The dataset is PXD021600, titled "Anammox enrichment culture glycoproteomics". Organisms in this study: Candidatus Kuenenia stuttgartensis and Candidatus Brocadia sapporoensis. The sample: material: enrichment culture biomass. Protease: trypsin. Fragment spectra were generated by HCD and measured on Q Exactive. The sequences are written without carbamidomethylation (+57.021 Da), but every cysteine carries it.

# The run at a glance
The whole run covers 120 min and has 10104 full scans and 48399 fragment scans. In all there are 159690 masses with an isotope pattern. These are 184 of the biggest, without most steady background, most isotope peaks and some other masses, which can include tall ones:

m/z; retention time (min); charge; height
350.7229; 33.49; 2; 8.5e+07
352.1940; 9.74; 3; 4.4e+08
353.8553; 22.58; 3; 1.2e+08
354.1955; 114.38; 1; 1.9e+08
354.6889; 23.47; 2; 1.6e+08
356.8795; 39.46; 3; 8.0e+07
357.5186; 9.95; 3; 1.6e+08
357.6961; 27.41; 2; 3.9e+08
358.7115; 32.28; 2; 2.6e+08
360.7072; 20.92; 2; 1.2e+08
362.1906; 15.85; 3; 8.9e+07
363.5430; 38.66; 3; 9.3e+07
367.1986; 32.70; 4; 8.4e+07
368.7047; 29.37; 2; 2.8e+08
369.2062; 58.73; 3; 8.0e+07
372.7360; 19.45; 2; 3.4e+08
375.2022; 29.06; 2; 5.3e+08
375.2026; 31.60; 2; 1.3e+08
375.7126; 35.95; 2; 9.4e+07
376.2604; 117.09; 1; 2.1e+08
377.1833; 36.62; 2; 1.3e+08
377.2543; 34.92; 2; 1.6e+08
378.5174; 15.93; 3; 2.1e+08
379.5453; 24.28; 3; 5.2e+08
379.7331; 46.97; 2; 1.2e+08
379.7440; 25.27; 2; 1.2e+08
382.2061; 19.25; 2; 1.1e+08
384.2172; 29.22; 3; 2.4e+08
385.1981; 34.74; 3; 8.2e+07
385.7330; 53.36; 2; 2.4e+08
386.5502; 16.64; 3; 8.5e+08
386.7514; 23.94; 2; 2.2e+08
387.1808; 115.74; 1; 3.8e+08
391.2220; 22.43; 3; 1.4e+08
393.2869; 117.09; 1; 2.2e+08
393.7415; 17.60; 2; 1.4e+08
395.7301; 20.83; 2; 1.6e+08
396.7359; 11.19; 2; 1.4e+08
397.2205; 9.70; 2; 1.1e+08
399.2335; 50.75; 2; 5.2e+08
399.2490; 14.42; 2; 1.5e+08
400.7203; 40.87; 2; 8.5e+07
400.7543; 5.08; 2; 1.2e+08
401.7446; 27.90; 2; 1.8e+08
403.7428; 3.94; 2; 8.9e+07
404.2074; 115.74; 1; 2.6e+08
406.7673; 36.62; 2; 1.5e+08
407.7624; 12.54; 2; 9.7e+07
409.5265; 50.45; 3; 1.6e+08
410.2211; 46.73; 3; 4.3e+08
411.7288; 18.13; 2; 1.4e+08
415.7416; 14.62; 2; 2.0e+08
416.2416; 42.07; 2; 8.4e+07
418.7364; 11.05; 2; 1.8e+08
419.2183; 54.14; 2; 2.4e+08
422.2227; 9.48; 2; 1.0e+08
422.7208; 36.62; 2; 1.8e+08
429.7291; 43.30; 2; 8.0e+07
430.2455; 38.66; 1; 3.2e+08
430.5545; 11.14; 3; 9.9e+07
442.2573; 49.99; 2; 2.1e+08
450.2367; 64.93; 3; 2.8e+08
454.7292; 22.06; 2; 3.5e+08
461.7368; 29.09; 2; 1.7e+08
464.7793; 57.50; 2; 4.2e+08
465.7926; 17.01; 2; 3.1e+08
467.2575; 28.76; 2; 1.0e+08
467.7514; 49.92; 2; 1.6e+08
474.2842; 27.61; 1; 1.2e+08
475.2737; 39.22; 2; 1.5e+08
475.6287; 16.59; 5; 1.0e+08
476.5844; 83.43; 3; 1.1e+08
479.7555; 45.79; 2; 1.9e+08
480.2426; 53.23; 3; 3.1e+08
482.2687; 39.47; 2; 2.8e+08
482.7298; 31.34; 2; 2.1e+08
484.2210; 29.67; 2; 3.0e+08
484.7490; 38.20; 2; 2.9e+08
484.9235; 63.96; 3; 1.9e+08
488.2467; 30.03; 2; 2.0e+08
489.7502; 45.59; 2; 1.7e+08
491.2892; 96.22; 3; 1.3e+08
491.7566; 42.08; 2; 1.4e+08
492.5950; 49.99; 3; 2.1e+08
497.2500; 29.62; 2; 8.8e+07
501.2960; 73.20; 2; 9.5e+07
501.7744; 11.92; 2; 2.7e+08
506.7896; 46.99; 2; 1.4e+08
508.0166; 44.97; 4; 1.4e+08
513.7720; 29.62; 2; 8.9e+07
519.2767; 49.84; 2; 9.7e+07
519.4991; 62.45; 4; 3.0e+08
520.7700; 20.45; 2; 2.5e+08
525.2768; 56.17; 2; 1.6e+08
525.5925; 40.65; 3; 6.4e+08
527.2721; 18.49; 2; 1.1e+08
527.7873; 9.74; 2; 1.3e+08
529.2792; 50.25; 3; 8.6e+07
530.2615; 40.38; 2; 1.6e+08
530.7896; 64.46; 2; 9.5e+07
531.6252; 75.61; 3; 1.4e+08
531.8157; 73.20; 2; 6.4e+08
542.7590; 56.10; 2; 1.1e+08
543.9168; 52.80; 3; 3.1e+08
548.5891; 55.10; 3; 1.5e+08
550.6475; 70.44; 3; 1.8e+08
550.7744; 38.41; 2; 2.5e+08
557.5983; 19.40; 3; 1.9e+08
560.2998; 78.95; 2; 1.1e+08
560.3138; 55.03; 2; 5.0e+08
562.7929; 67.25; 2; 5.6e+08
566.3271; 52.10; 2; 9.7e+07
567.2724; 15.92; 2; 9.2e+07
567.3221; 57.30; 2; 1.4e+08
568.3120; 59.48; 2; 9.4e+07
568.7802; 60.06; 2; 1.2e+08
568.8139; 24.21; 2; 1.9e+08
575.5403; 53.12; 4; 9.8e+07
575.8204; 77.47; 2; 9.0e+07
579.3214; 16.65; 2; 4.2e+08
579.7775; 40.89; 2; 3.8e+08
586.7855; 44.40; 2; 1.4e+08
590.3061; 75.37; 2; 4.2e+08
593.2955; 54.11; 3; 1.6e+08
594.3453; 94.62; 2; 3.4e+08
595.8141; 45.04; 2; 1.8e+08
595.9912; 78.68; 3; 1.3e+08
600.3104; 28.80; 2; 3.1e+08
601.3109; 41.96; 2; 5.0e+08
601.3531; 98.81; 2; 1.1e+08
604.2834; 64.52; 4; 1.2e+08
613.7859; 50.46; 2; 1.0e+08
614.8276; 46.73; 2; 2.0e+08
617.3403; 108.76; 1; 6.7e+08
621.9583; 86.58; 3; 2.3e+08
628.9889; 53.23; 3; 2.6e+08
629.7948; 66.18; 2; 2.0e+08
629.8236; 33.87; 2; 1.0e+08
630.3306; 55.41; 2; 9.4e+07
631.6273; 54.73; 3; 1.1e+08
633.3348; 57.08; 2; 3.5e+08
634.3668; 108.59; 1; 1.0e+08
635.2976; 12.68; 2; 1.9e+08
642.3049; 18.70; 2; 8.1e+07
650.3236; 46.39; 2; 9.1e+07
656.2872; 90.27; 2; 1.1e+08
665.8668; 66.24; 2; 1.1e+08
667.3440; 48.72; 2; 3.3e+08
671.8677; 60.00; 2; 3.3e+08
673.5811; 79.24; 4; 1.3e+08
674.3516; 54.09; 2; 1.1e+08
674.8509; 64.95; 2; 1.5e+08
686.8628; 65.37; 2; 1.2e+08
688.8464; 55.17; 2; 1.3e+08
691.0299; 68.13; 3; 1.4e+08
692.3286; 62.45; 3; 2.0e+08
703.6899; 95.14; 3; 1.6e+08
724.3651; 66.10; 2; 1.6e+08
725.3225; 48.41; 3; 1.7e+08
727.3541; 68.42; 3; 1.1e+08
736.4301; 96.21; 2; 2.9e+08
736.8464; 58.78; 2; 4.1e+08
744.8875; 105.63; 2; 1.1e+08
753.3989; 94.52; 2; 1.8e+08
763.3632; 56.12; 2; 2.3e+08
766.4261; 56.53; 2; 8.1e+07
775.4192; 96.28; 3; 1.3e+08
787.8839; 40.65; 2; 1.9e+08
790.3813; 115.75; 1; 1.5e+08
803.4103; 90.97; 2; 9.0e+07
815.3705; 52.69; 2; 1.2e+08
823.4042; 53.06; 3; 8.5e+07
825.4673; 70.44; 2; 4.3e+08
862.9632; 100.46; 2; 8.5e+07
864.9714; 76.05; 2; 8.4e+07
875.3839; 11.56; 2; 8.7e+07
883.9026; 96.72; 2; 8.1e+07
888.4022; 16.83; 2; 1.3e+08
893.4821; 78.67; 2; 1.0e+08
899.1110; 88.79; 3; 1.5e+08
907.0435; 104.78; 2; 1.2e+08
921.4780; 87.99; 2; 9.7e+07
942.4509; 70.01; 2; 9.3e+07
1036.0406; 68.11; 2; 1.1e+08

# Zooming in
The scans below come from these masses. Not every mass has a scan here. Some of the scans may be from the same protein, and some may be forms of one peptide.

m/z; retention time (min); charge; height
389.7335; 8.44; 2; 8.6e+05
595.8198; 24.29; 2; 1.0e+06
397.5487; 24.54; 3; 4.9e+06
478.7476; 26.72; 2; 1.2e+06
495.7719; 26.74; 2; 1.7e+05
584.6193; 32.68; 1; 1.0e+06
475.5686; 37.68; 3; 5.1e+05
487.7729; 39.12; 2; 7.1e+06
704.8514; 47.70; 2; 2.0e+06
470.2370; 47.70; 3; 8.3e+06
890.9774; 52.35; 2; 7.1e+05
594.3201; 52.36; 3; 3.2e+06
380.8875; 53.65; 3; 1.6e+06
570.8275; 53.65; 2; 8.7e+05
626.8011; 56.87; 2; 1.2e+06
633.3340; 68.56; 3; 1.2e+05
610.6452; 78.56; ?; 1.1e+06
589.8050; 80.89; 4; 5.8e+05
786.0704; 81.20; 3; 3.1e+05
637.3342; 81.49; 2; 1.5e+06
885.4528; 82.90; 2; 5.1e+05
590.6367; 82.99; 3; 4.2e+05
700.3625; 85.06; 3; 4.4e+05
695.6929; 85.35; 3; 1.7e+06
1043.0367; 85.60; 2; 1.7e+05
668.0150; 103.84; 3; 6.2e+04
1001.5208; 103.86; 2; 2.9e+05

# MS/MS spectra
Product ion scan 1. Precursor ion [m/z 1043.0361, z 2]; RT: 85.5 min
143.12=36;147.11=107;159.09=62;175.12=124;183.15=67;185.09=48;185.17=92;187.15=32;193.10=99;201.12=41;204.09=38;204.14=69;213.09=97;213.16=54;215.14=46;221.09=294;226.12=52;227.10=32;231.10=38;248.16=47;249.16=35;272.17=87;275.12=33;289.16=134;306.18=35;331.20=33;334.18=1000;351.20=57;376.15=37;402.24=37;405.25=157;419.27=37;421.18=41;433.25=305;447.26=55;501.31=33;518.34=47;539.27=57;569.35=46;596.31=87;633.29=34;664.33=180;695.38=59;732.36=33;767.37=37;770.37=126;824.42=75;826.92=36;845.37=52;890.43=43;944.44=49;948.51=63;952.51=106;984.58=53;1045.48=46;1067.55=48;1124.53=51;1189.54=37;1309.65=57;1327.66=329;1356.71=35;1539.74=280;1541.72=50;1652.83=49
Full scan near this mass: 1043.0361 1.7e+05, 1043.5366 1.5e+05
Fragment annotation: 147.11 -> y1, 204.14 -> y2, 351.20 -> y3, 596.31 -> y6, 695.38 -> y7, 824.42 -> y8, 952.51 -> y9, 1067.55 -> y10, 1327.66 -> y12, 664.33 -> y12^2, 1539.74 -> y14, 770.37 -> y14^2, 1652.83 -> y15, 826.92 -> y15^2, 221.09 -> b2, 334.18 -> b3, 433.25 -> b4, 1309.65 -> y12-18, 193.10 -> a2, 306.18 -> a3, 405.25 -> a4, 185.09 -> int(PD-28), 185.17 -> int(IV-28), 201.12 -> int(VT), 213.09 -> int(PD), 213.16 -> int(IV), 376.15 -> int(DPY), 633.29 -> int(PYDKE), 732.36 -> int(PYDKEV)
Best match: GYIVLPDPYDKEVTGSFGK
Confidence: confident, 99%
Close rivals: none
Protein: Glutamate synthase (NADPH) large chain (KsCSTR_24380, Q1Q3W5, Kuenenia stuttgartiensis)

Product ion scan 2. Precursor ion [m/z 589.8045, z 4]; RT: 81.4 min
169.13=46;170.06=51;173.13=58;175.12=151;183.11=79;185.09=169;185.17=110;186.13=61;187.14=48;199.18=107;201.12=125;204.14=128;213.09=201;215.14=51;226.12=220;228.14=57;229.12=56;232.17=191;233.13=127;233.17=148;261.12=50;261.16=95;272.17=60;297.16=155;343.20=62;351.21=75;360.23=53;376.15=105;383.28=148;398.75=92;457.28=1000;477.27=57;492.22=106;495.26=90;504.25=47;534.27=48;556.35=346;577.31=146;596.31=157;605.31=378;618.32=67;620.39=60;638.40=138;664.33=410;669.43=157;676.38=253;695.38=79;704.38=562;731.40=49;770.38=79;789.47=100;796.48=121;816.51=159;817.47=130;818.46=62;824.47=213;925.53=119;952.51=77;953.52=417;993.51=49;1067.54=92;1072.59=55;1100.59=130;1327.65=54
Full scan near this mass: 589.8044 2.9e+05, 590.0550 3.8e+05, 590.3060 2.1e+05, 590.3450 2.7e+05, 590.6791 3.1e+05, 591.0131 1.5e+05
Against scan 1, this peptide measures about 271.13 Da heavier. The peaks in common include scan 1's y3, y6, y7, y9, y10, y12, y12^2 and y14^2. Moved by the same mass: that scan's b2 to 492.22 (b4 here), b3 to 605.31 (b5 here), b4 to 704.38 (b6 here).
Fragment annotation: 204.14 -> y2, 351.21 -> y3, 495.26 -> y5, 596.31 -> y6, 695.38 -> y7, 952.51 -> y9, 1067.54 -> y10, 534.27 -> y10^2, 1327.65 -> y12, 664.33 -> y12^2, 770.38 -> y14^2, 492.22 -> b4, 605.31 -> b5, 704.38 -> b6, 817.47 -> b7, 186.13 -> y2-18, 577.31 -> a5, 676.38 -> a6, 789.47 -> a7, 376.15 -> int(DPY), 504.25 -> int(PYDK)
Best match: DRGYIVLPDPYDKEVTGSFGK
Confidence: confident, 99%
Close rivals: none
Protein: Glutamate synthase (NADPH) large chain (KsCSTR_24380, Q1Q3W5, Kuenenia stuttgartiensis)

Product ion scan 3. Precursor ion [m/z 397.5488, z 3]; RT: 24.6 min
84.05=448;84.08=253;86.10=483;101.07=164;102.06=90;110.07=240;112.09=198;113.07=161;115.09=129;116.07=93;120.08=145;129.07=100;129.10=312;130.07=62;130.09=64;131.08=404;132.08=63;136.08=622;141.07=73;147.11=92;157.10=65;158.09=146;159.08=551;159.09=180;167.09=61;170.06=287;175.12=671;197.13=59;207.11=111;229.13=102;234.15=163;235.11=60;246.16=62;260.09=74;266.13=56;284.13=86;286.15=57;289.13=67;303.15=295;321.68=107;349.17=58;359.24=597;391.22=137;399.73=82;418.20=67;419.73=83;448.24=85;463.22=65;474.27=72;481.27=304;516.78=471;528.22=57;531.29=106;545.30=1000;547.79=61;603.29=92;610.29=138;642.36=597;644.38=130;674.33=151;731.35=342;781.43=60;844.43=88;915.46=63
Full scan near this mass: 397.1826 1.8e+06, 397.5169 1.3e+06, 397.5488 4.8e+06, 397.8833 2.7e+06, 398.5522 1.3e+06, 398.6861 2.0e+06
Fragment annotation: 175.12 -> y1, 246.16 -> y2, 359.24 -> y3, 474.27 -> y4, 642.36 -> y6, 321.68 -> y6^2, 399.73 -> y7^2, 481.27 -> y8^2, 516.78 -> y9^2, 159.08 -> b2, 158.09 -> y1-17, 229.13 -> y2-17, 781.43 -> y7-17, 141.07 -> b2-18, 131.08 -> a2, 101.07 -> int(GA-28), 129.07 -> int(GA), 207.11 -> int(AY-28), 235.11 -> int(AY), 284.13 -> int(PAD), 448.24 -> int(GAYR), 86.10 -> immonium L/I, 112.09 -> immonium R-17, 136.08 -> immonium Y
Best match: TGAYRPADLAR
Confidence: confident, 99%
Close rivals: none
Protein: Glutamate synthase (NADPH) large chain (KsCSTR_24380, Q1Q3W5, Kuenenia stuttgartiensis)

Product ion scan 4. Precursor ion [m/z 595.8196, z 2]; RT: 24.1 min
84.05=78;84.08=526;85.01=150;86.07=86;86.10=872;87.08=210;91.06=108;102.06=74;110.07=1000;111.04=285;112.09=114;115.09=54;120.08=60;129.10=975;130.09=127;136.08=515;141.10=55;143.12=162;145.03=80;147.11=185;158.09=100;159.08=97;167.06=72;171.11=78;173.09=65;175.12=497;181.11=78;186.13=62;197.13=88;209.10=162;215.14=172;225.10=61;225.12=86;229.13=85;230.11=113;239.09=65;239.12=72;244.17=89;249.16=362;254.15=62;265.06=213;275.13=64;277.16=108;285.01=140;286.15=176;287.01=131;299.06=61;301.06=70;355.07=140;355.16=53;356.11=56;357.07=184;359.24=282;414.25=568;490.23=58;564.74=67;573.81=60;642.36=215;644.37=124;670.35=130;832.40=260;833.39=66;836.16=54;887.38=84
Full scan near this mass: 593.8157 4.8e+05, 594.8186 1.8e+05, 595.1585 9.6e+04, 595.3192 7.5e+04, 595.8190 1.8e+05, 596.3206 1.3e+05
The same neutral mass as scan 3, in a different charge state and at about the same time. Shared peaks include that scan's b2, y1, y3 and y6.
Fragment annotation: 175.12 -> y1, 359.24 -> y3, 642.36 -> y6, 159.08 -> b2, 230.11 -> b3, 832.40 -> b8, 158.09 -> y1-17, 229.13 -> y2-17, 86.10 -> immonium L/I, 112.09 -> immonium R-17, 136.08 -> immonium Y
Best match: TGAYRPADLAR
Confidence: confident, 99%
Close rivals: none
Protein: Glutamate synthase (NADPH) large chain (KsCSTR_24380, Q1Q3W5, Kuenenia stuttgartiensis)

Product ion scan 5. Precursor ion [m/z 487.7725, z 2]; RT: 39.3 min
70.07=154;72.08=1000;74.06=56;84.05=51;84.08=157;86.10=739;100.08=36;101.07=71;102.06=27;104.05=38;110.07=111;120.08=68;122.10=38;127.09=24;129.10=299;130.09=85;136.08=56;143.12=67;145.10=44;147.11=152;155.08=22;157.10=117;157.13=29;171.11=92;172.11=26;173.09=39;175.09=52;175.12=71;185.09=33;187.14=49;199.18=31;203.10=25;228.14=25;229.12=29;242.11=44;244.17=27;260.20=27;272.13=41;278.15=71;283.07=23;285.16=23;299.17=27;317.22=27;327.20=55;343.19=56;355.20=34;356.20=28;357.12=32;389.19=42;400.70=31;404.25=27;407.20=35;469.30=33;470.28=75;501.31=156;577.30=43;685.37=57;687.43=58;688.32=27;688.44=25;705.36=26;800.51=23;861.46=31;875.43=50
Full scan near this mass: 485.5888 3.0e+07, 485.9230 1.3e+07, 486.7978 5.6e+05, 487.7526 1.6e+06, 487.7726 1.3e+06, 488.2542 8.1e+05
Fragment annotation: 147.11 -> y1, 278.15 -> y2, 407.20 -> y3, 577.30 -> y5, 705.36 -> y6, 861.46 -> y8, 171.11 -> b2, 129.10 -> y1-18, 130.09 -> y1-17, 389.19 -> y3-18, 143.12 -> a2, 157.10 -> int(GV), 228.14 -> int(VQ), 229.12 -> int(VE), 285.16 -> int(GVQ), 299.17 -> int(VQA), 356.20 -> int(GVQA), 72.08 -> immonium V, 84.05 -> immonium E-18, 84.08 -> immonium K-17, 86.10 -> immonium L/I, 101.07 -> immonium Q, 102.06 -> immonium E, 104.05 -> immonium M
Best match: LGVQAVEMK
Confidence: confident, 99%
Close rivals: none
Protein: Glutamate synthase (NADPH) large chain (KsCSTR_24380, Q1Q3W5, Kuenenia stuttgartiensis)

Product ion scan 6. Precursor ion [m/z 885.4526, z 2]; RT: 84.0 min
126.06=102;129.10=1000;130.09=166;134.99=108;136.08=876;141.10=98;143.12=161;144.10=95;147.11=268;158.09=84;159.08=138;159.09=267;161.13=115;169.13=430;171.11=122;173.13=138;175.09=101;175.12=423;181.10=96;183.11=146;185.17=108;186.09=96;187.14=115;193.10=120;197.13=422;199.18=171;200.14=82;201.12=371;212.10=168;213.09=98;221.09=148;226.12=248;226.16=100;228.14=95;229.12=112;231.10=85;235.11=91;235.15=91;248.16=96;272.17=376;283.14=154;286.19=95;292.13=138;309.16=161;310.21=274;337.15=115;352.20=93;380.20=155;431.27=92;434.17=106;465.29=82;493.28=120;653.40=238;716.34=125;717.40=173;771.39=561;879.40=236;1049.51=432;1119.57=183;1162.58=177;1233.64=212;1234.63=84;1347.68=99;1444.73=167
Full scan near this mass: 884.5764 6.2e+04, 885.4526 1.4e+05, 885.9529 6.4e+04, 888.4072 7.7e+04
Fragment annotation: 175.12 -> y1, 716.34 -> y5, 879.40 -> y6, 1049.51 -> y8, 1233.64 -> y10, 1347.68 -> y11, 1444.73 -> y12, 771.39 -> y13^2, 229.12 -> b2, 158.09 -> y1-17, 201.12 -> a2, 283.14 -> int(PNA), 309.16 -> int(PPN), 380.20 -> int(PPNA), 493.28 -> int(PPNAL), 136.08 -> immonium Y
Best match: EVPPNALGLYSYYQR
Confidence: confident, 99%
Close rivals: none
Protein: Glutamate synthase (NADPH) large chain (KsCSTR_24380, Q1Q3W5, Kuenenia stuttgartiensis)

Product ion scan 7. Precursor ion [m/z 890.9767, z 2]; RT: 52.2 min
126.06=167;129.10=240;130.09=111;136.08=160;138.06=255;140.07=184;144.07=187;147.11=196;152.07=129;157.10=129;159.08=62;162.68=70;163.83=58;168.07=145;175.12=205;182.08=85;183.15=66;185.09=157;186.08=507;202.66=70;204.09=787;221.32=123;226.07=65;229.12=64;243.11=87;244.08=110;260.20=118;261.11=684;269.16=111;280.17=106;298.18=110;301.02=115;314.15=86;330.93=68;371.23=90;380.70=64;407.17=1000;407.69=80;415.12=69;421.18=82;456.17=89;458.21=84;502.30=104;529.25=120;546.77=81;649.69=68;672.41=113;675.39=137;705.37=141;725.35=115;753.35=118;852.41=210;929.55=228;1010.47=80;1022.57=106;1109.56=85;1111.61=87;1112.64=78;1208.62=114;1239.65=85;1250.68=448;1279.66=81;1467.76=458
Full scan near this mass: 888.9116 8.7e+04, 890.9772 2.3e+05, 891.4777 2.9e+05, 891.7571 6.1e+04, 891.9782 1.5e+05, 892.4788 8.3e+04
Fragment annotation: 147.11 -> y1, 260.20 -> y2, 502.30 -> y4, 672.41 -> y6, 929.55 -> y9, 185.09 -> b2, 298.18 -> b3, 458.21 -> b4, 529.25 -> b5, 753.35 -> b7, 852.41 -> b8, 1010.47 -> b10, 1109.56 -> b11, 1208.62 -> b12, 1279.66 -> b13, 129.10 -> y1-18, 130.09 -> y1-17, 371.23 -> y3-17, 280.17 -> b3-18, 157.10 -> a2, 725.35 -> a7, 314.15 -> int(ANQ), 456.17 -> int(CASH)
Best match: SPLCASHVGTVVANQIK
Confidence: confident, 99%
Close rivals: none
Protein: Glutamate synthase (NADPH) large chain (KsCSTR_24380, Q1Q3W5, Kuenenia stuttgartiensis)

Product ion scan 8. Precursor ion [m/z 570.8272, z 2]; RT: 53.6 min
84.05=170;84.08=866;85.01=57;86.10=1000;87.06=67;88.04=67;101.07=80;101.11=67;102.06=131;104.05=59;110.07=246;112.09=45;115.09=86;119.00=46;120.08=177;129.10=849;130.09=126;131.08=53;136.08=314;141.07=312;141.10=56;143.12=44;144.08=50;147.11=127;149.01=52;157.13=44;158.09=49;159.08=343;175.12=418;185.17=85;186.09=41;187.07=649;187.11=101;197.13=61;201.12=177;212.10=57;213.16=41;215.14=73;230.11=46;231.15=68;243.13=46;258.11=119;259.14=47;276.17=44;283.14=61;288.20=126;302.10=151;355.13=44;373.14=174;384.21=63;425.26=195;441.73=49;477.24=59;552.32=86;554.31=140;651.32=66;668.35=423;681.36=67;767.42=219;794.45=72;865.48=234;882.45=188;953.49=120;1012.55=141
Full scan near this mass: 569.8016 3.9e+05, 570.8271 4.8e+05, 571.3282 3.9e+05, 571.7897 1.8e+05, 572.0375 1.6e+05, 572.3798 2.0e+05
Fragment annotation: 175.12 -> y1, 552.32 -> y4, 681.36 -> y5, 794.45 -> y6, 1012.55 -> y8, 276.17 -> b2, 865.48 -> b7, 158.09 -> y1-17, 259.14 -> b2-17, 101.11 -> a1, 84.05 -> immonium E-18, 84.08 -> immonium K-17, 86.10 -> immonium L/I, 102.06 -> immonium E, 112.09 -> immonium R-17, 120.08 -> immonium F, 136.08 -> immonium Y
Best match: KFALEYITR
Confidence: confident, 99%
Close rivals: none
Protein: Glutamate synthase (NADPH) large chain (KsCSTR_24380, Q1Q3W5, Kuenenia stuttgartiensis)

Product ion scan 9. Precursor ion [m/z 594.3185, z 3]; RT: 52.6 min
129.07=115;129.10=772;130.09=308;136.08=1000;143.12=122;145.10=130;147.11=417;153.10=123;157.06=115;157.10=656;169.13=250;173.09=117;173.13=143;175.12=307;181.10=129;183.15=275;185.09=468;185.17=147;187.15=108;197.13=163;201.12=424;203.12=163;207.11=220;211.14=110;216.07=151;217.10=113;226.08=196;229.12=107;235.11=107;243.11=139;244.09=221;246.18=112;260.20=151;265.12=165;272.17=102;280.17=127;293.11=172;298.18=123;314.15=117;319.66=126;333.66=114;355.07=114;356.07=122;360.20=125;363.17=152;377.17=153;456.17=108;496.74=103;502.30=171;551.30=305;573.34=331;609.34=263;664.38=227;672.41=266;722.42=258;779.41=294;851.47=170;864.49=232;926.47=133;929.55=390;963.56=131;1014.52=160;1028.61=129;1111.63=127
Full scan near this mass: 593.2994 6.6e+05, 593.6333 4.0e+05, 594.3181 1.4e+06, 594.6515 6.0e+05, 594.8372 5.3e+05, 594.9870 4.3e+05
Same neutral mass as scan 7, in a different charge state and at about the same time. Recurring here: scan 7's b2, b3, y1, y2, y4, y6 and y9.
Fragment annotation: 147.11 -> y1, 260.20 -> y2, 502.30 -> y4, 573.34 -> y5, 672.41 -> y6, 929.55 -> y9, 1028.61 -> y10, 185.09 -> b2, 298.18 -> b3, 377.17 -> b7^2, 129.10 -> y1-18, 130.09 -> y1-17, 280.17 -> b3-18, 496.74 -> b10-18^2, 157.10 -> a2, 314.15 -> int(ANQ), 456.17 -> int(CASH)
Best match: SPLCASHVGTVVANQIK
Confidence: confident, 99%
Close rivals: none
Protein: Glutamate synthase (NADPH) large chain (KsCSTR_24380, Q1Q3W5, Kuenenia stuttgartiensis)

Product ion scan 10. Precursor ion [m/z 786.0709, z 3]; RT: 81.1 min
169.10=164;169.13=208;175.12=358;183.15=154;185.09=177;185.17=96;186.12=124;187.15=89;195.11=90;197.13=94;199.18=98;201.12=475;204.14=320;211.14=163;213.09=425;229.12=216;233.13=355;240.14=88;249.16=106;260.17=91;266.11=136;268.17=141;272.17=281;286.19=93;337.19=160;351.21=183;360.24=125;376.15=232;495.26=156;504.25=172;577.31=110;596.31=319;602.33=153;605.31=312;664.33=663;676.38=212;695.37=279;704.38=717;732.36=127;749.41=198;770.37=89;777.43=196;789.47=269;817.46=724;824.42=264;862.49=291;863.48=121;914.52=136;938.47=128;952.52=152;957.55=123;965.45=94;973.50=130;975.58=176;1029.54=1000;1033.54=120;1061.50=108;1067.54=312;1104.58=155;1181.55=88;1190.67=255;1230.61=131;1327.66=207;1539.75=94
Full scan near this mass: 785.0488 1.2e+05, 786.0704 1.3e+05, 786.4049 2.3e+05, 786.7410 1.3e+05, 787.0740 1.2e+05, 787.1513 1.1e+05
Same neutral mass as scan 2, in a different charge state and at about the same time. Recurring here: that scan's y5, y6, y7, y9, y10, y12, y12^2 and y14^2.
Fragment annotation: 204.14 -> y2, 351.21 -> y3, 495.26 -> y5, 596.31 -> y6, 695.37 -> y7, 824.42 -> y8, 952.52 -> y9, 1067.54 -> y10, 1230.61 -> y11, 1327.66 -> y12, 664.33 -> y12^2, 1539.75 -> y14, 770.37 -> y14^2, 605.31 -> b5, 704.38 -> b6, 817.46 -> b7, 914.52 -> b8, 1029.54 -> b9, 186.12 -> y2-18, 577.31 -> a5, 676.38 -> a6, 789.47 -> a7, 183.15 -> int(LP-28), 185.09 -> int(PD-28), 201.12 -> int(VT), 211.14 -> int(LP), 213.09 -> int(PD), 229.12 -> int(EV), 376.15 -> int(DPY), 504.25 -> int(PYDK), 732.36 -> int(PYDKEV)
Best match: DRGYIVLPDPYDKEVTGSFGK
Confidence: confident, 99%
Close rivals: none
Protein: Glutamate synthase (NADPH) large chain (KsCSTR_24380, Q1Q3W5, Kuenenia stuttgartiensis)

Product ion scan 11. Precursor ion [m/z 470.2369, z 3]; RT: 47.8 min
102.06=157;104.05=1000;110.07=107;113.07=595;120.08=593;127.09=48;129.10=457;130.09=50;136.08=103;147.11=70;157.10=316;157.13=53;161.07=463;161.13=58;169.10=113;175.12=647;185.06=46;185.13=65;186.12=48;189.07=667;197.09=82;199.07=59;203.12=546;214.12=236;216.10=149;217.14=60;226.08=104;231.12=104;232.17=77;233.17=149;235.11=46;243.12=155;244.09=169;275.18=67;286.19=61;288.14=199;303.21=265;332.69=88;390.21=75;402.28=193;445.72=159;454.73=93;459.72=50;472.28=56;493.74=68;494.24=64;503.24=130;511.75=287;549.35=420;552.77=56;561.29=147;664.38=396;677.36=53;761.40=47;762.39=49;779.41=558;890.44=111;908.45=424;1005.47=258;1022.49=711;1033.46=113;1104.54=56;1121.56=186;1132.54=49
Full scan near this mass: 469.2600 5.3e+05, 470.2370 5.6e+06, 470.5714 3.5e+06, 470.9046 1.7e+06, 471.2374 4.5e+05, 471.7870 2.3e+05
Fragment annotation: 175.12 -> y1, 303.21 -> y2, 402.28 -> y3, 549.35 -> y4, 275.18 -> y4^2, 664.38 -> y5, 332.69 -> y5^2, 779.41 -> y6, 390.21 -> y6^2, 908.45 -> y7, 454.73 -> y7^2, 1022.49 -> y8, 511.75 -> y8^2, 1121.56 -> y9, 561.29 -> y9^2, 157.10 -> b2, 288.14 -> b3, 286.19 -> y2-17, 761.40 -> y6-18, 762.39 -> y6-17, 890.44 -> y7-18, 445.72 -> y7-18^2, 1005.47 -> y8-17, 503.24 -> y8-17^2, 1104.54 -> y9-17, 552.77 -> y9-17^2, 129.10 -> a2, 161.07 -> int(GM-28), 186.12 -> int(VN-28), 189.07 -> int(GM), 203.12 -> int(MV-28), 214.12 -> int(VN), 216.10 -> int(NE-28), 226.08 -> int(NE-18), 231.12 -> int(MV), 244.09 -> int(NE), 102.06 -> immonium E, 104.05 -> immonium M, 120.08 -> immonium F
Best match: VGMVNEDDFVKR
Confidence: confident, 99%
Close rivals: none
Protein: Glutamate synthase (NADPH) large chain (KsCSTR_24380, Q1Q3W5, Kuenenia stuttgartiensis)

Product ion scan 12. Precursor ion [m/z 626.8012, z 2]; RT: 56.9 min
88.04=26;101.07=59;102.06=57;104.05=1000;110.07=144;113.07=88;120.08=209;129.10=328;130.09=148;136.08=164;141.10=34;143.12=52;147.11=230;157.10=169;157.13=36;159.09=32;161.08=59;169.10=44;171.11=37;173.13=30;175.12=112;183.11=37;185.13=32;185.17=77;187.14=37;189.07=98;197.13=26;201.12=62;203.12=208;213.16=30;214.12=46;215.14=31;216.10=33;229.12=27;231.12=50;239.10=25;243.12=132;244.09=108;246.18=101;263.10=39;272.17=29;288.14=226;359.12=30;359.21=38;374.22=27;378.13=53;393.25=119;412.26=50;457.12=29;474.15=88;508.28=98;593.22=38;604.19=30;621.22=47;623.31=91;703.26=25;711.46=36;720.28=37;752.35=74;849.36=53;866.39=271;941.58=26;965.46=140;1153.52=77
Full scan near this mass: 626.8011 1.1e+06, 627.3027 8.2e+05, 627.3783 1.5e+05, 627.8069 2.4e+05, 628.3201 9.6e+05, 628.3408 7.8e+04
Against scan 11, the neutral mass is about 156.10 Da lighter. Shared peaks include that scan's b2 and b3. Shifted by that mass: that scan's y2 to 147.11 (y1 here), y3 to 246.18 (y2 here), y4 to 393.25 (y3 here), y5 to 508.28 (y4 here), y6 to 623.31 (y5 here).
Fragment annotation: 147.11 -> y1, 246.18 -> y2, 393.25 -> y3, 508.28 -> y4, 623.31 -> y5, 752.35 -> y6, 866.39 -> y7, 965.46 -> y8, 1153.52 -> y10, 157.10 -> b2, 288.14 -> b3, 130.09 -> y1-17, 849.36 -> y7-17, 129.10 -> a2, 161.08 -> int(GM-28), 189.07 -> int(GM), 203.12 -> int(MV-28), 214.12 -> int(VN), 216.10 -> int(NE-28), 231.12 -> int(MV), 244.09 -> int(NE), 263.10 -> int(DF), 359.12 -> int(NED), 378.13 -> int(DDF), 474.15 -> int(NEDD), 88.04 -> immonium D, 102.06 -> immonium E, 104.05 -> immonium M, 120.08 -> immonium F
Best match: VGMVNEDDFVK
Confidence: confident, 99%
Close rivals: none
Protein: Glutamate synthase (NADPH) large chain (KsCSTR_24380, Q1Q3W5, Kuenenia stuttgartiensis)

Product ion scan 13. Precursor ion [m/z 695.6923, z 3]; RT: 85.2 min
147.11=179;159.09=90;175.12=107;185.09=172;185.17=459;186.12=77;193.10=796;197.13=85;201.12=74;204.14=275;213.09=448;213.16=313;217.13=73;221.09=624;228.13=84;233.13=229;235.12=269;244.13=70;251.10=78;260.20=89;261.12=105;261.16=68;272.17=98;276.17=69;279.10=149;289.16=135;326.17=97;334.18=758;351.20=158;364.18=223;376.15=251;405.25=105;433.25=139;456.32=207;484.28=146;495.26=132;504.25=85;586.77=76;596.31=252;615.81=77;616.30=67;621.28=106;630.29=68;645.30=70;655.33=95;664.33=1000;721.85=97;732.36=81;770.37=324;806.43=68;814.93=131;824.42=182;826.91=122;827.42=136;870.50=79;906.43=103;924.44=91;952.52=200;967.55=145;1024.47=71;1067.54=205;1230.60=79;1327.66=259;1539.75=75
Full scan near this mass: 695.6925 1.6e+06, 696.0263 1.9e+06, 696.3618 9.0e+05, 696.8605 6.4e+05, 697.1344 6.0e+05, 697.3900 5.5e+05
Same neutral mass as scan 1, in a different charge state and at about the same time. Shared peaks include scan 1's y8, y9, y10, y12, y12^2, y14, y14^2 and y15^2.
Fragment annotation: 147.11 -> y1, 204.14 -> y2, 351.20 -> y3, 495.26 -> y5, 596.31 -> y6, 824.42 -> y8, 952.52 -> y9, 1067.54 -> y10, 1230.60 -> y11, 615.81 -> y11^2, 1327.66 -> y12, 664.33 -> y12^2, 721.85 -> y13^2, 1539.75 -> y14, 770.37 -> y14^2, 826.91 -> y15^2, 221.09 -> b2, 334.18 -> b3, 433.25 -> b4, 186.12 -> y2-18, 655.33 -> y12-18^2, 193.10 -> a2, 405.25 -> a4, 185.09 -> int(PD-28), 185.17 -> int(IV-28), 201.12 -> int(VT), 213.09 -> int(PD), 213.16 -> int(IV), 233.13 -> int(PY-28), 244.13 -> int(DK), 251.10 -> int(YD-28), 261.12 -> int(PY), 279.10 -> int(YD), 326.17 -> int(LPD), 376.15 -> int(DPY), 504.25 -> int(PYDK), 732.36 -> int(PYDKEV), 827.42 -> y15^2 isotope
Best match: GYIVLPDPYDKEVTGSFGK
Confidence: confident, 99%
Close rivals: none
Protein: Glutamate synthase (NADPH) large chain (KsCSTR_24380, Q1Q3W5, Kuenenia stuttgartiensis)

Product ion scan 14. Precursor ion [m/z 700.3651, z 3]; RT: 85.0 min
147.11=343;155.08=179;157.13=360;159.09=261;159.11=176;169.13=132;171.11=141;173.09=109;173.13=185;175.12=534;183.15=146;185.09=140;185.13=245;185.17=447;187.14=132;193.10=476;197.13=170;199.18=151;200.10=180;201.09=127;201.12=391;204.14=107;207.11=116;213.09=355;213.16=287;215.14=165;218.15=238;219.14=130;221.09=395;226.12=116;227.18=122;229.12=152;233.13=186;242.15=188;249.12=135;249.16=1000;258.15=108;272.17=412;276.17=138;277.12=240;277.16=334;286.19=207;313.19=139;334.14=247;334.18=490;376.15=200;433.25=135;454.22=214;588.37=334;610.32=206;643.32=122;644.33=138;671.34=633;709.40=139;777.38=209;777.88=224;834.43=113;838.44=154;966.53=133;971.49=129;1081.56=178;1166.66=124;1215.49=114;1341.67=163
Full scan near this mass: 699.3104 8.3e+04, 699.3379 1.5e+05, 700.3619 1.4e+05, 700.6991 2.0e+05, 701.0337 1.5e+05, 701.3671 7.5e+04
Fragment annotation: none
Best match: no reliable match

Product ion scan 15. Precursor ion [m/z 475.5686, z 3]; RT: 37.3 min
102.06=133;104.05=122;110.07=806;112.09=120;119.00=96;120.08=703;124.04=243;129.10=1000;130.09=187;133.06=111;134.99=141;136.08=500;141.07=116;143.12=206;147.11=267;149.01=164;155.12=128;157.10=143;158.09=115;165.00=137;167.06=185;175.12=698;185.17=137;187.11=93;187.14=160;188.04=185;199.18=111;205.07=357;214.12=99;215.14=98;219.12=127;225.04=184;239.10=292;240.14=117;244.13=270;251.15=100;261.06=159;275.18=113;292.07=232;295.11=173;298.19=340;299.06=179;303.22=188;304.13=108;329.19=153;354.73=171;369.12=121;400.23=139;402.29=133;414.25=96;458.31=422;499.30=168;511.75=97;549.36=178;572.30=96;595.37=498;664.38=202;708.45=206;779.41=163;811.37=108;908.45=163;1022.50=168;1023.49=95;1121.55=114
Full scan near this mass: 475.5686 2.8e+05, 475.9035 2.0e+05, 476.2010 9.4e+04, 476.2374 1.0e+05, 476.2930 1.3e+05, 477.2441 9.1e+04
Compared with scan 11, this peptide measures about 16.00 Da heavier. The peaks in common include that scan's y4, y4^2, y5, y6, y7, y8, y8^2 and y9. Shifted by that mass: that scan's b3 to 304.13.
Fragment annotation: 175.12 -> y1, 303.22 -> y2, 402.29 -> y3, 549.36 -> y4, 275.18 -> y4^2, 664.38 -> y5, 779.41 -> y6, 908.45 -> y7, 1022.50 -> y8, 511.75 -> y8^2, 1121.55 -> y9, 157.10 -> b2, 304.13 -> b3, 158.09 -> y1-17, 240.14 -> b3-64, 129.10 -> a2, 102.06 -> immonium E, 104.05 -> immonium M, 112.09 -> immonium R-17, 120.08 -> immonium F
Best match: VGM(ox)VNEDDFVKR
Confidence: confident, 99%
Close rivals: none
Protein: Glutamate synthase (NADPH) large chain (KsCSTR_24380, Q1Q3W5, Kuenenia stuttgartiensis)
Another precursor seems to contribute: SGVLHGLLR, 2+, precursor 476.29. Ions: 244.13 -> b3, 458.31 -> y4, 595.37 -> y5, 708.45 -> y6

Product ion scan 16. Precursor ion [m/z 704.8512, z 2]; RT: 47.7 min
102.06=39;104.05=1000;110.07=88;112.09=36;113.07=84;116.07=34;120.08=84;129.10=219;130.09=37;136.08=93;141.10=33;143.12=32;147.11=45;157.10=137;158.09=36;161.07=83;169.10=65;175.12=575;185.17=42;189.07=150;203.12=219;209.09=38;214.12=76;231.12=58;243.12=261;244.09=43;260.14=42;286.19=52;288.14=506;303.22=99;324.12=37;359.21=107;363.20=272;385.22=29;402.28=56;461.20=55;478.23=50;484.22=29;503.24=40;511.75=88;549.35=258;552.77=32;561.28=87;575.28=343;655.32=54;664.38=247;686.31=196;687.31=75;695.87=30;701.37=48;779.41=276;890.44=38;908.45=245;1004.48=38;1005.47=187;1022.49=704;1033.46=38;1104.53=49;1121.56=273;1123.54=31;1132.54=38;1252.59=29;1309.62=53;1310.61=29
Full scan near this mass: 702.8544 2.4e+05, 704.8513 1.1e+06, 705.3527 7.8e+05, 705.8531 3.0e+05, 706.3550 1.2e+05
Same neutral mass as scan 11, at another charge and at about the same time. Recurring here: that scan's y4, y5, y6, y7, y8, y8^2, y9 and y9^2.
Fragment annotation: 175.12 -> y1, 303.22 -> y2, 402.28 -> y3, 549.35 -> y4, 664.38 -> y5, 779.41 -> y6, 908.45 -> y7, 1022.49 -> y8, 511.75 -> y8^2, 1121.56 -> y9, 561.28 -> y9^2, 1309.62 -> y11, 655.32 -> y11^2, 157.10 -> b2, 288.14 -> b3, 158.09 -> y1-17, 286.19 -> y2-17, 890.44 -> y7-18, 1004.48 -> y8-18, 1005.47 -> y8-17, 503.24 -> y8-17^2, 1104.53 -> y9-17, 552.77 -> y9-17^2, 484.22 -> b5-17, 129.10 -> a2, 260.14 -> a3, 161.07 -> int(GM-28), 189.07 -> int(GM), 203.12 -> int(MV-28), 214.12 -> int(VN), 231.12 -> int(MV), 244.09 -> int(NE), 102.06 -> immonium E, 104.05 -> immonium M, 112.09 -> immonium R-17, 120.08 -> immonium F
Best match: VGMVNEDDFVKR
Confidence: confident, 99%
Close rivals: none
Protein: Glutamate synthase (NADPH) large chain (KsCSTR_24380, Q1Q3W5, Kuenenia stuttgartiensis)

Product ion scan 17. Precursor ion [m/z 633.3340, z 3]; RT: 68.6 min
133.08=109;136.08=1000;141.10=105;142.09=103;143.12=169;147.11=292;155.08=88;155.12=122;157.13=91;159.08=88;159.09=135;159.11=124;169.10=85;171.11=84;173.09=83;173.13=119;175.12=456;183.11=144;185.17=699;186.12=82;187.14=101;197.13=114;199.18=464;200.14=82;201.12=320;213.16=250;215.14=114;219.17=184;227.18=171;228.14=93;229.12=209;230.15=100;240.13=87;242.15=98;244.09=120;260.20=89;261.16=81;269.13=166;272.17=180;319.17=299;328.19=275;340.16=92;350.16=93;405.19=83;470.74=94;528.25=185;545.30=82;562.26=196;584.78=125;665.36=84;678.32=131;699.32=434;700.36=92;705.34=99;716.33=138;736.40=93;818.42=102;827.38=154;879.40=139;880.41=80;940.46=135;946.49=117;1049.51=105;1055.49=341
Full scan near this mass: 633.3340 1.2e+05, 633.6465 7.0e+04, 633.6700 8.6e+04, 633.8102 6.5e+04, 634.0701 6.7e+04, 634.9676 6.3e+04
Against scan 6, the neutral mass is about 128.09 Da heavier. Recurring here: scan 6's y1, y5, y6 and y8.
Fragment annotation: 175.12 -> y1, 716.33 -> y5, 879.40 -> y6, 1049.51 -> y8, 665.36 -> b6, 736.40 -> b7, 699.32 -> y5-17, 350.16 -> y5-17^2, 240.13 -> b2-18, 230.15 -> a2, 242.15 -> int(ALG), 136.08 -> immonium Y
Best match: KEVPPNALGLYSYYQR
Confidence: fairly confident, 90%
Close rivals: none
Protein: Glutamate synthase (NADPH) large chain (KsCSTR_24380, Q1Q3W5, Kuenenia stuttgartiensis)

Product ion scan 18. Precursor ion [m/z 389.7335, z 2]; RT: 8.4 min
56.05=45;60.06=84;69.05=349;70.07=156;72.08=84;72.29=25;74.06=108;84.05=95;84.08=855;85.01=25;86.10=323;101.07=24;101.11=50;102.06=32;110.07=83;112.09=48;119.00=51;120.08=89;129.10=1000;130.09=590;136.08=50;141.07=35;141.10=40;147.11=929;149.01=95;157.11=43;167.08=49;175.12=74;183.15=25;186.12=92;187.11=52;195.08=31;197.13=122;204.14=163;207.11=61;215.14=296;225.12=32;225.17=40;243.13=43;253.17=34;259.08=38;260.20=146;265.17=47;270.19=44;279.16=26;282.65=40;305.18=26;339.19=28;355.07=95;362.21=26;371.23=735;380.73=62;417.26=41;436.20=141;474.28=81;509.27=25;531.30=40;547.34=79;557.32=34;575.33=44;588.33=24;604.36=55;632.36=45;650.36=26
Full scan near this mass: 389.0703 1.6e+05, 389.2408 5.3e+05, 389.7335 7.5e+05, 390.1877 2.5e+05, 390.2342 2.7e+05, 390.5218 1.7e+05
Fragment annotation: 147.11 -> y1, 204.14 -> y2, 305.18 -> y3, 362.21 -> y4, 509.27 -> y5, 270.19 -> b2, 417.26 -> b3, 474.28 -> b4, 575.33 -> b5, 632.36 -> b6, 129.10 -> y1-18, 130.09 -> y1-17, 186.12 -> y2-18, 187.11 -> y2-17, 253.17 -> b2-17, 557.32 -> b5-18, 279.16 -> b5-18^2, 547.34 -> a5, 604.36 -> a6, 380.73 -> precursor-18^2, 74.06 -> immonium T, 84.08 -> immonium K-17, 86.10 -> immonium L/I, 101.11 -> immonium K, 112.09 -> immonium R-17, 120.08 -> immonium F
Best match: RLFGTGK
Confidence: confident, 99%
Close rivals: none
Protein: Glutamate synthase (NADPH) large chain (KsCSTR_24380, Q1Q3W5, Kuenenia stuttgartiensis)

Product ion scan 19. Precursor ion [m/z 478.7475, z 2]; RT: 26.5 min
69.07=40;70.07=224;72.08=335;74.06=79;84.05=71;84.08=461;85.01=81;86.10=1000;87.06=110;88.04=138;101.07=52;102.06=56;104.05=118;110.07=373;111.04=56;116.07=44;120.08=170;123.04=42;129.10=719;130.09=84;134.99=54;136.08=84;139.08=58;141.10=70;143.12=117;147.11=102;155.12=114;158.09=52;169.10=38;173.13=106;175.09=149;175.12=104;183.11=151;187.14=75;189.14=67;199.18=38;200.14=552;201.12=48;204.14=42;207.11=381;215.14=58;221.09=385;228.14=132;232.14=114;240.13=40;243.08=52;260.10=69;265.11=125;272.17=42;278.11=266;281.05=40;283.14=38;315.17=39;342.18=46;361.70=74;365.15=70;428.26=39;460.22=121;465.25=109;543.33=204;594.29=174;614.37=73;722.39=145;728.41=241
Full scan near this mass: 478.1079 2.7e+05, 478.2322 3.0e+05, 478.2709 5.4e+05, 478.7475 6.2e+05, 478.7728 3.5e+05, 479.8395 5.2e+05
Fragment annotation: 175.12 -> y1, 465.25 -> y3, 594.29 -> y4, 722.39 -> y5, 361.70 -> y5^2, 158.09 -> y1-17, 207.11 -> a2, 84.05 -> immonium E-18, 84.08 -> immonium K-17, 102.06 -> immonium E, 120.08 -> immonium F
Best match: SFKEFE(me)R
Confidence: doubtful, 35%
Close rivals: none
Protein: Glutamate synthase (NADPH) large chain (KsCSTR_24380, Q1Q3W5, Kuenenia stuttgartiensis), if the peptide is right

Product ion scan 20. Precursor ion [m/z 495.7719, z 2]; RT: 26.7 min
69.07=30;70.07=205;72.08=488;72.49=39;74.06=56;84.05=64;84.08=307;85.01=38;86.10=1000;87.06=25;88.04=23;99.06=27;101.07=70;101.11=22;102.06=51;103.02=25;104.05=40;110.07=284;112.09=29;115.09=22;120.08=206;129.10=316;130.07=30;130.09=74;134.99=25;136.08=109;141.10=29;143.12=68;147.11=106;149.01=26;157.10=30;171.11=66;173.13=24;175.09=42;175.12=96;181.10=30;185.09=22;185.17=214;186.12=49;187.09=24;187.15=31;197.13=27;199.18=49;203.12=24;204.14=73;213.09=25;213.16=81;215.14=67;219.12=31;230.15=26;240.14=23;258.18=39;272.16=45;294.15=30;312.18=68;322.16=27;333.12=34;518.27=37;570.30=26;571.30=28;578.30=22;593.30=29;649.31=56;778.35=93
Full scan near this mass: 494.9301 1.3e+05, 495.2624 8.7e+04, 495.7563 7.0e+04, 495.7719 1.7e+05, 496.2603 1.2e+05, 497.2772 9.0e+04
Relative to scan 5, this peptide measures about 16.00 Da heavier. Recurring here: scan 5's b2 and y1. Shifted by that mass: scan 5's y2 to 294.15, y5 to 593.30.
Fragment annotation: 147.11 -> y1, 294.15 -> y2, 593.30 -> y5, 171.11 -> b2, 129.10 -> y1-18, 130.09 -> y1-17, 230.15 -> y2-64, 143.12 -> a2, 72.08 -> immonium V, 84.05 -> immonium E-18, 84.08 -> immonium K-17, 86.10 -> immonium L/I, 101.07 -> immonium Q, 101.11 -> immonium K, 102.06 -> immonium E, 104.05 -> immonium M
Best match: LGVQAVEM(ox)K
Confidence: fairly confident, 90%
Close rivals: none
Protein: Glutamate synthase (NADPH) large chain (KsCSTR_24380, Q1Q3W5, Kuenenia stuttgartiensis)

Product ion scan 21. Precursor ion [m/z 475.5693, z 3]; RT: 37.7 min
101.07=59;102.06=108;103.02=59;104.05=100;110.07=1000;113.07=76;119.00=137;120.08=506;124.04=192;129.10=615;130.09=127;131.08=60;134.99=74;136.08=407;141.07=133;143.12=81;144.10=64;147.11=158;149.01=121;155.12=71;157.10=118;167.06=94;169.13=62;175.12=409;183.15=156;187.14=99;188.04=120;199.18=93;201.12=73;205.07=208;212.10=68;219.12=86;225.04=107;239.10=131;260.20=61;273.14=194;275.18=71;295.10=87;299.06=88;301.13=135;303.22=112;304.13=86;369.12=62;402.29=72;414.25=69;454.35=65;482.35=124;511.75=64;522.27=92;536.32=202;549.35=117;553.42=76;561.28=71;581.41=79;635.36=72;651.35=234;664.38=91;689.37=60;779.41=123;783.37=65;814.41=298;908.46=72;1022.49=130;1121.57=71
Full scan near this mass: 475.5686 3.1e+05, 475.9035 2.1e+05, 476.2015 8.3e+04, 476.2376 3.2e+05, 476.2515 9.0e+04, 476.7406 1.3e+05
Same precursor as scan 15 and at about the same time. The peaks in common include that scan's y4, y4^2, y5, y6, y7, y8, y8^2 and y9.
Fragment annotation: 175.12 -> y1, 303.22 -> y2, 402.29 -> y3, 549.35 -> y4, 275.18 -> y4^2, 664.38 -> y5, 779.41 -> y6, 908.46 -> y7, 1022.49 -> y8, 511.75 -> y8^2, 1121.57 -> y9, 561.28 -> y9^2, 157.10 -> b2, 304.13 -> b3, 129.10 -> a2, 102.06 -> immonium E, 104.05 -> immonium M, 120.08 -> immonium F
Best match: VGM(ox)VNEDDFVKR
Confidence: confident, 99%
Close rivals: none
Protein: Glutamate synthase (NADPH) large chain (KsCSTR_24380, Q1Q3W5, Kuenenia stuttgartiensis)

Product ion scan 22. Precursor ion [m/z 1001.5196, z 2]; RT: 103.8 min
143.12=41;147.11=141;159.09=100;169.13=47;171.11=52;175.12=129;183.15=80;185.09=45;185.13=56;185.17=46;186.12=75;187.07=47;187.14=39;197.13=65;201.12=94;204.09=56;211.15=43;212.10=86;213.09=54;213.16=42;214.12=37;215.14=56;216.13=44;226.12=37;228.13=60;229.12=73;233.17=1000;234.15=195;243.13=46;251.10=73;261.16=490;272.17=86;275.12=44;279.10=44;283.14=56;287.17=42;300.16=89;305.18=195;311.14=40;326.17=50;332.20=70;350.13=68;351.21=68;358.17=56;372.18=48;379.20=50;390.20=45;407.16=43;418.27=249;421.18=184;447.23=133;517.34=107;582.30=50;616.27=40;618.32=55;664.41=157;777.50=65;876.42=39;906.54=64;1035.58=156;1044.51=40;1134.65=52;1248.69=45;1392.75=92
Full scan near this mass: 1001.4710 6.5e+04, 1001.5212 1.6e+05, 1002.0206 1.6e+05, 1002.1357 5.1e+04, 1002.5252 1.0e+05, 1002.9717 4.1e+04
Fragment annotation: 147.11 -> y1, 234.15 -> y2, 305.18 -> y3, 418.27 -> y4, 517.34 -> y5, 664.41 -> y6, 777.50 -> y7, 906.54 -> y8, 1035.58 -> y9, 1134.65 -> y10, 1248.69 -> y11, 1392.75 -> y13, 261.16 -> b2, 332.20 -> b3, 447.23 -> b4, 216.13 -> y2-18, 287.17 -> y3-18, 233.17 -> a2, 185.13 -> int(IA), 185.17 -> int(VL-28), 186.12 -> int(NV-28), 187.07 -> int(AD), 201.12 -> int(VE-28), 213.16 -> int(VL), 214.12 -> int(NV), 215.14 -> int(EI-28), 229.12 -> int(VE), 243.13 -> int(EI), 251.10 -> int(DY-28), 279.10 -> int(DY), 300.16 -> int(IAD), 350.13 -> int(ADY), 358.17 -> int(GSNV), 372.18 -> int(EEI), 390.20 -> int(EIF)
Best match: FIADYGSNVEEIFVLASK
Confidence: confident, 99%
Close rivals: none
Protein: Glutamate synthase (NADPH) large chain (KsCSTR_24380, Q1Q3W5, Kuenenia stuttgartiensis)

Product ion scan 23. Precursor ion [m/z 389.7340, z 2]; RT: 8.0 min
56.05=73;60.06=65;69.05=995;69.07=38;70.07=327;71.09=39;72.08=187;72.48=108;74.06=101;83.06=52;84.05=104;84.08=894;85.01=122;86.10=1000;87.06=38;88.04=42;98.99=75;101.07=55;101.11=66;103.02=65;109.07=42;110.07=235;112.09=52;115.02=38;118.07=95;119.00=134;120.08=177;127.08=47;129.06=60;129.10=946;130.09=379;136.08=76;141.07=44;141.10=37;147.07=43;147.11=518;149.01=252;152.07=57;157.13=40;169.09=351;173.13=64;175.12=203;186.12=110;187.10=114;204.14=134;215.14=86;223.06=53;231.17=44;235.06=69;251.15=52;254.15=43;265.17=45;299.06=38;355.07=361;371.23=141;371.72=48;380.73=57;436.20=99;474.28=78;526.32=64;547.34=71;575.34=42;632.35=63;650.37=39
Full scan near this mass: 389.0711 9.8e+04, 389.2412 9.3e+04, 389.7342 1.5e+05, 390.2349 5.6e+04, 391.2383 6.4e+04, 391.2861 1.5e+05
Same precursor as scan 18 and at about the same time. Recurring here: that scan's b4, b5, b6, y1 and y2.
Fragment annotation: 147.11 -> y1, 204.14 -> y2, 474.28 -> b4, 575.34 -> b5, 632.35 -> b6, 129.10 -> y1-18, 130.09 -> y1-17, 186.12 -> y2-18, 547.34 -> a5, 380.73 -> precursor-18^2, 74.06 -> immonium T, 84.08 -> immonium K-17, 86.10 -> immonium L/I, 101.11 -> immonium K, 112.09 -> immonium R-17, 120.08 -> immonium F
Best match: RLFGTGK
Confidence: fairly confident, 90%
Close rivals: none
Protein: Glutamate synthase (NADPH) large chain (KsCSTR_24380, Q1Q3W5, Kuenenia stuttgartiensis)

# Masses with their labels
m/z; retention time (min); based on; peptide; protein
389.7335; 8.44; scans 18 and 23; RLFGTGK; Glutamate synthase (NADPH) large chain (Q1Q3W5)
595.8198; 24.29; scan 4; TGAYRPADLAR; Glutamate synthase (NADPH) large chain (Q1Q3W5)
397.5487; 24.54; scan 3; TGAYRPADLAR; Glutamate synthase (NADPH) large chain (Q1Q3W5)
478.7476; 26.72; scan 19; SFKEFE(me)R (only a guess); Glutamate synthase (NADPH) large chain (Q1Q3W5), if the peptide is right
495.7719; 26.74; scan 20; LGVQAVEM(ox)K; Glutamate synthase (NADPH) large chain (Q1Q3W5)
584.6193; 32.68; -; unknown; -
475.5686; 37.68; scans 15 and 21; VGM(ox)VNEDDFVKR; Glutamate synthase (NADPH) large chain (Q1Q3W5)
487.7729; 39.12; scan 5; LGVQAVEMK; Glutamate synthase (NADPH) large chain (Q1Q3W5)
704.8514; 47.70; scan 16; VGMVNEDDFVKR; Glutamate synthase (NADPH) large chain (Q1Q3W5)
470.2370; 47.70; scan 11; VGMVNEDDFVKR; Glutamate synthase (NADPH) large chain (Q1Q3W5)
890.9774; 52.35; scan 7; SPLCASHVGTVVANQIK; Glutamate synthase (NADPH) large chain (Q1Q3W5)
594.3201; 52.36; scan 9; SPLCASHVGTVVANQIK; Glutamate synthase (NADPH) large chain (Q1Q3W5)
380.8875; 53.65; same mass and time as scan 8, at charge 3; KFALEYITR; Glutamate synthase (NADPH) large chain (Q1Q3W5)
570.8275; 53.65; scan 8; KFALEYITR; Glutamate synthase (NADPH) large chain (Q1Q3W5)
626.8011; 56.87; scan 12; VGMVNEDDFVK; Glutamate synthase (NADPH) large chain (Q1Q3W5)
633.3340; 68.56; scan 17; KEVPPNALGLYSYYQR; Glutamate synthase (NADPH) large chain (Q1Q3W5)
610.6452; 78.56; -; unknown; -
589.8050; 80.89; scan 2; DRGYIVLPDPYDKEVTGSFGK; Glutamate synthase (NADPH) large chain (Q1Q3W5)
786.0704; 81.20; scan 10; DRGYIVLPDPYDKEVTGSFGK; Glutamate synthase (NADPH) large chain (Q1Q3W5)
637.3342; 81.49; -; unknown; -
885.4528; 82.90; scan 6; EVPPNALGLYSYYQR; Glutamate synthase (NADPH) large chain (Q1Q3W5)
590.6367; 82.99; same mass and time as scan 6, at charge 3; EVPPNALGLYSYYQR; Glutamate synthase (NADPH) large chain (Q1Q3W5)
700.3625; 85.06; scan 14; unknown; -
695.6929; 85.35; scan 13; GYIVLPDPYDKEVTGSFGK; Glutamate synthase (NADPH) large chain (Q1Q3W5)
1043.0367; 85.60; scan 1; GYIVLPDPYDKEVTGSFGK; Glutamate synthase (NADPH) large chain (Q1Q3W5)
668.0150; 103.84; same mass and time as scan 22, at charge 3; FIADYGSNVEEIFVLASK; Glutamate synthase (NADPH) large chain (Q1Q3W5)
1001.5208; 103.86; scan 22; FIADYGSNVEEIFVLASK; Glutamate synthase (NADPH) large chain (Q1Q3W5)

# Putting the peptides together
- Scans 1, 2, 3, 4, 5, 6, 7, 8, 9, 10, 11, 12, 13, 15, 16, 17, 18, 20, 21, 22 and 23: 12 peptides of Glutamate synthase (NADPH) large chain (KsCSTR_24380, Q1Q3W5, Kuenenia stuttgartiensis). These scans cover residues 212-220, 245-265, 276-287, 303-313, 405-421, 428-445, 448-470 and 484-492 of its 579 residues. Scan 19 may belong here too.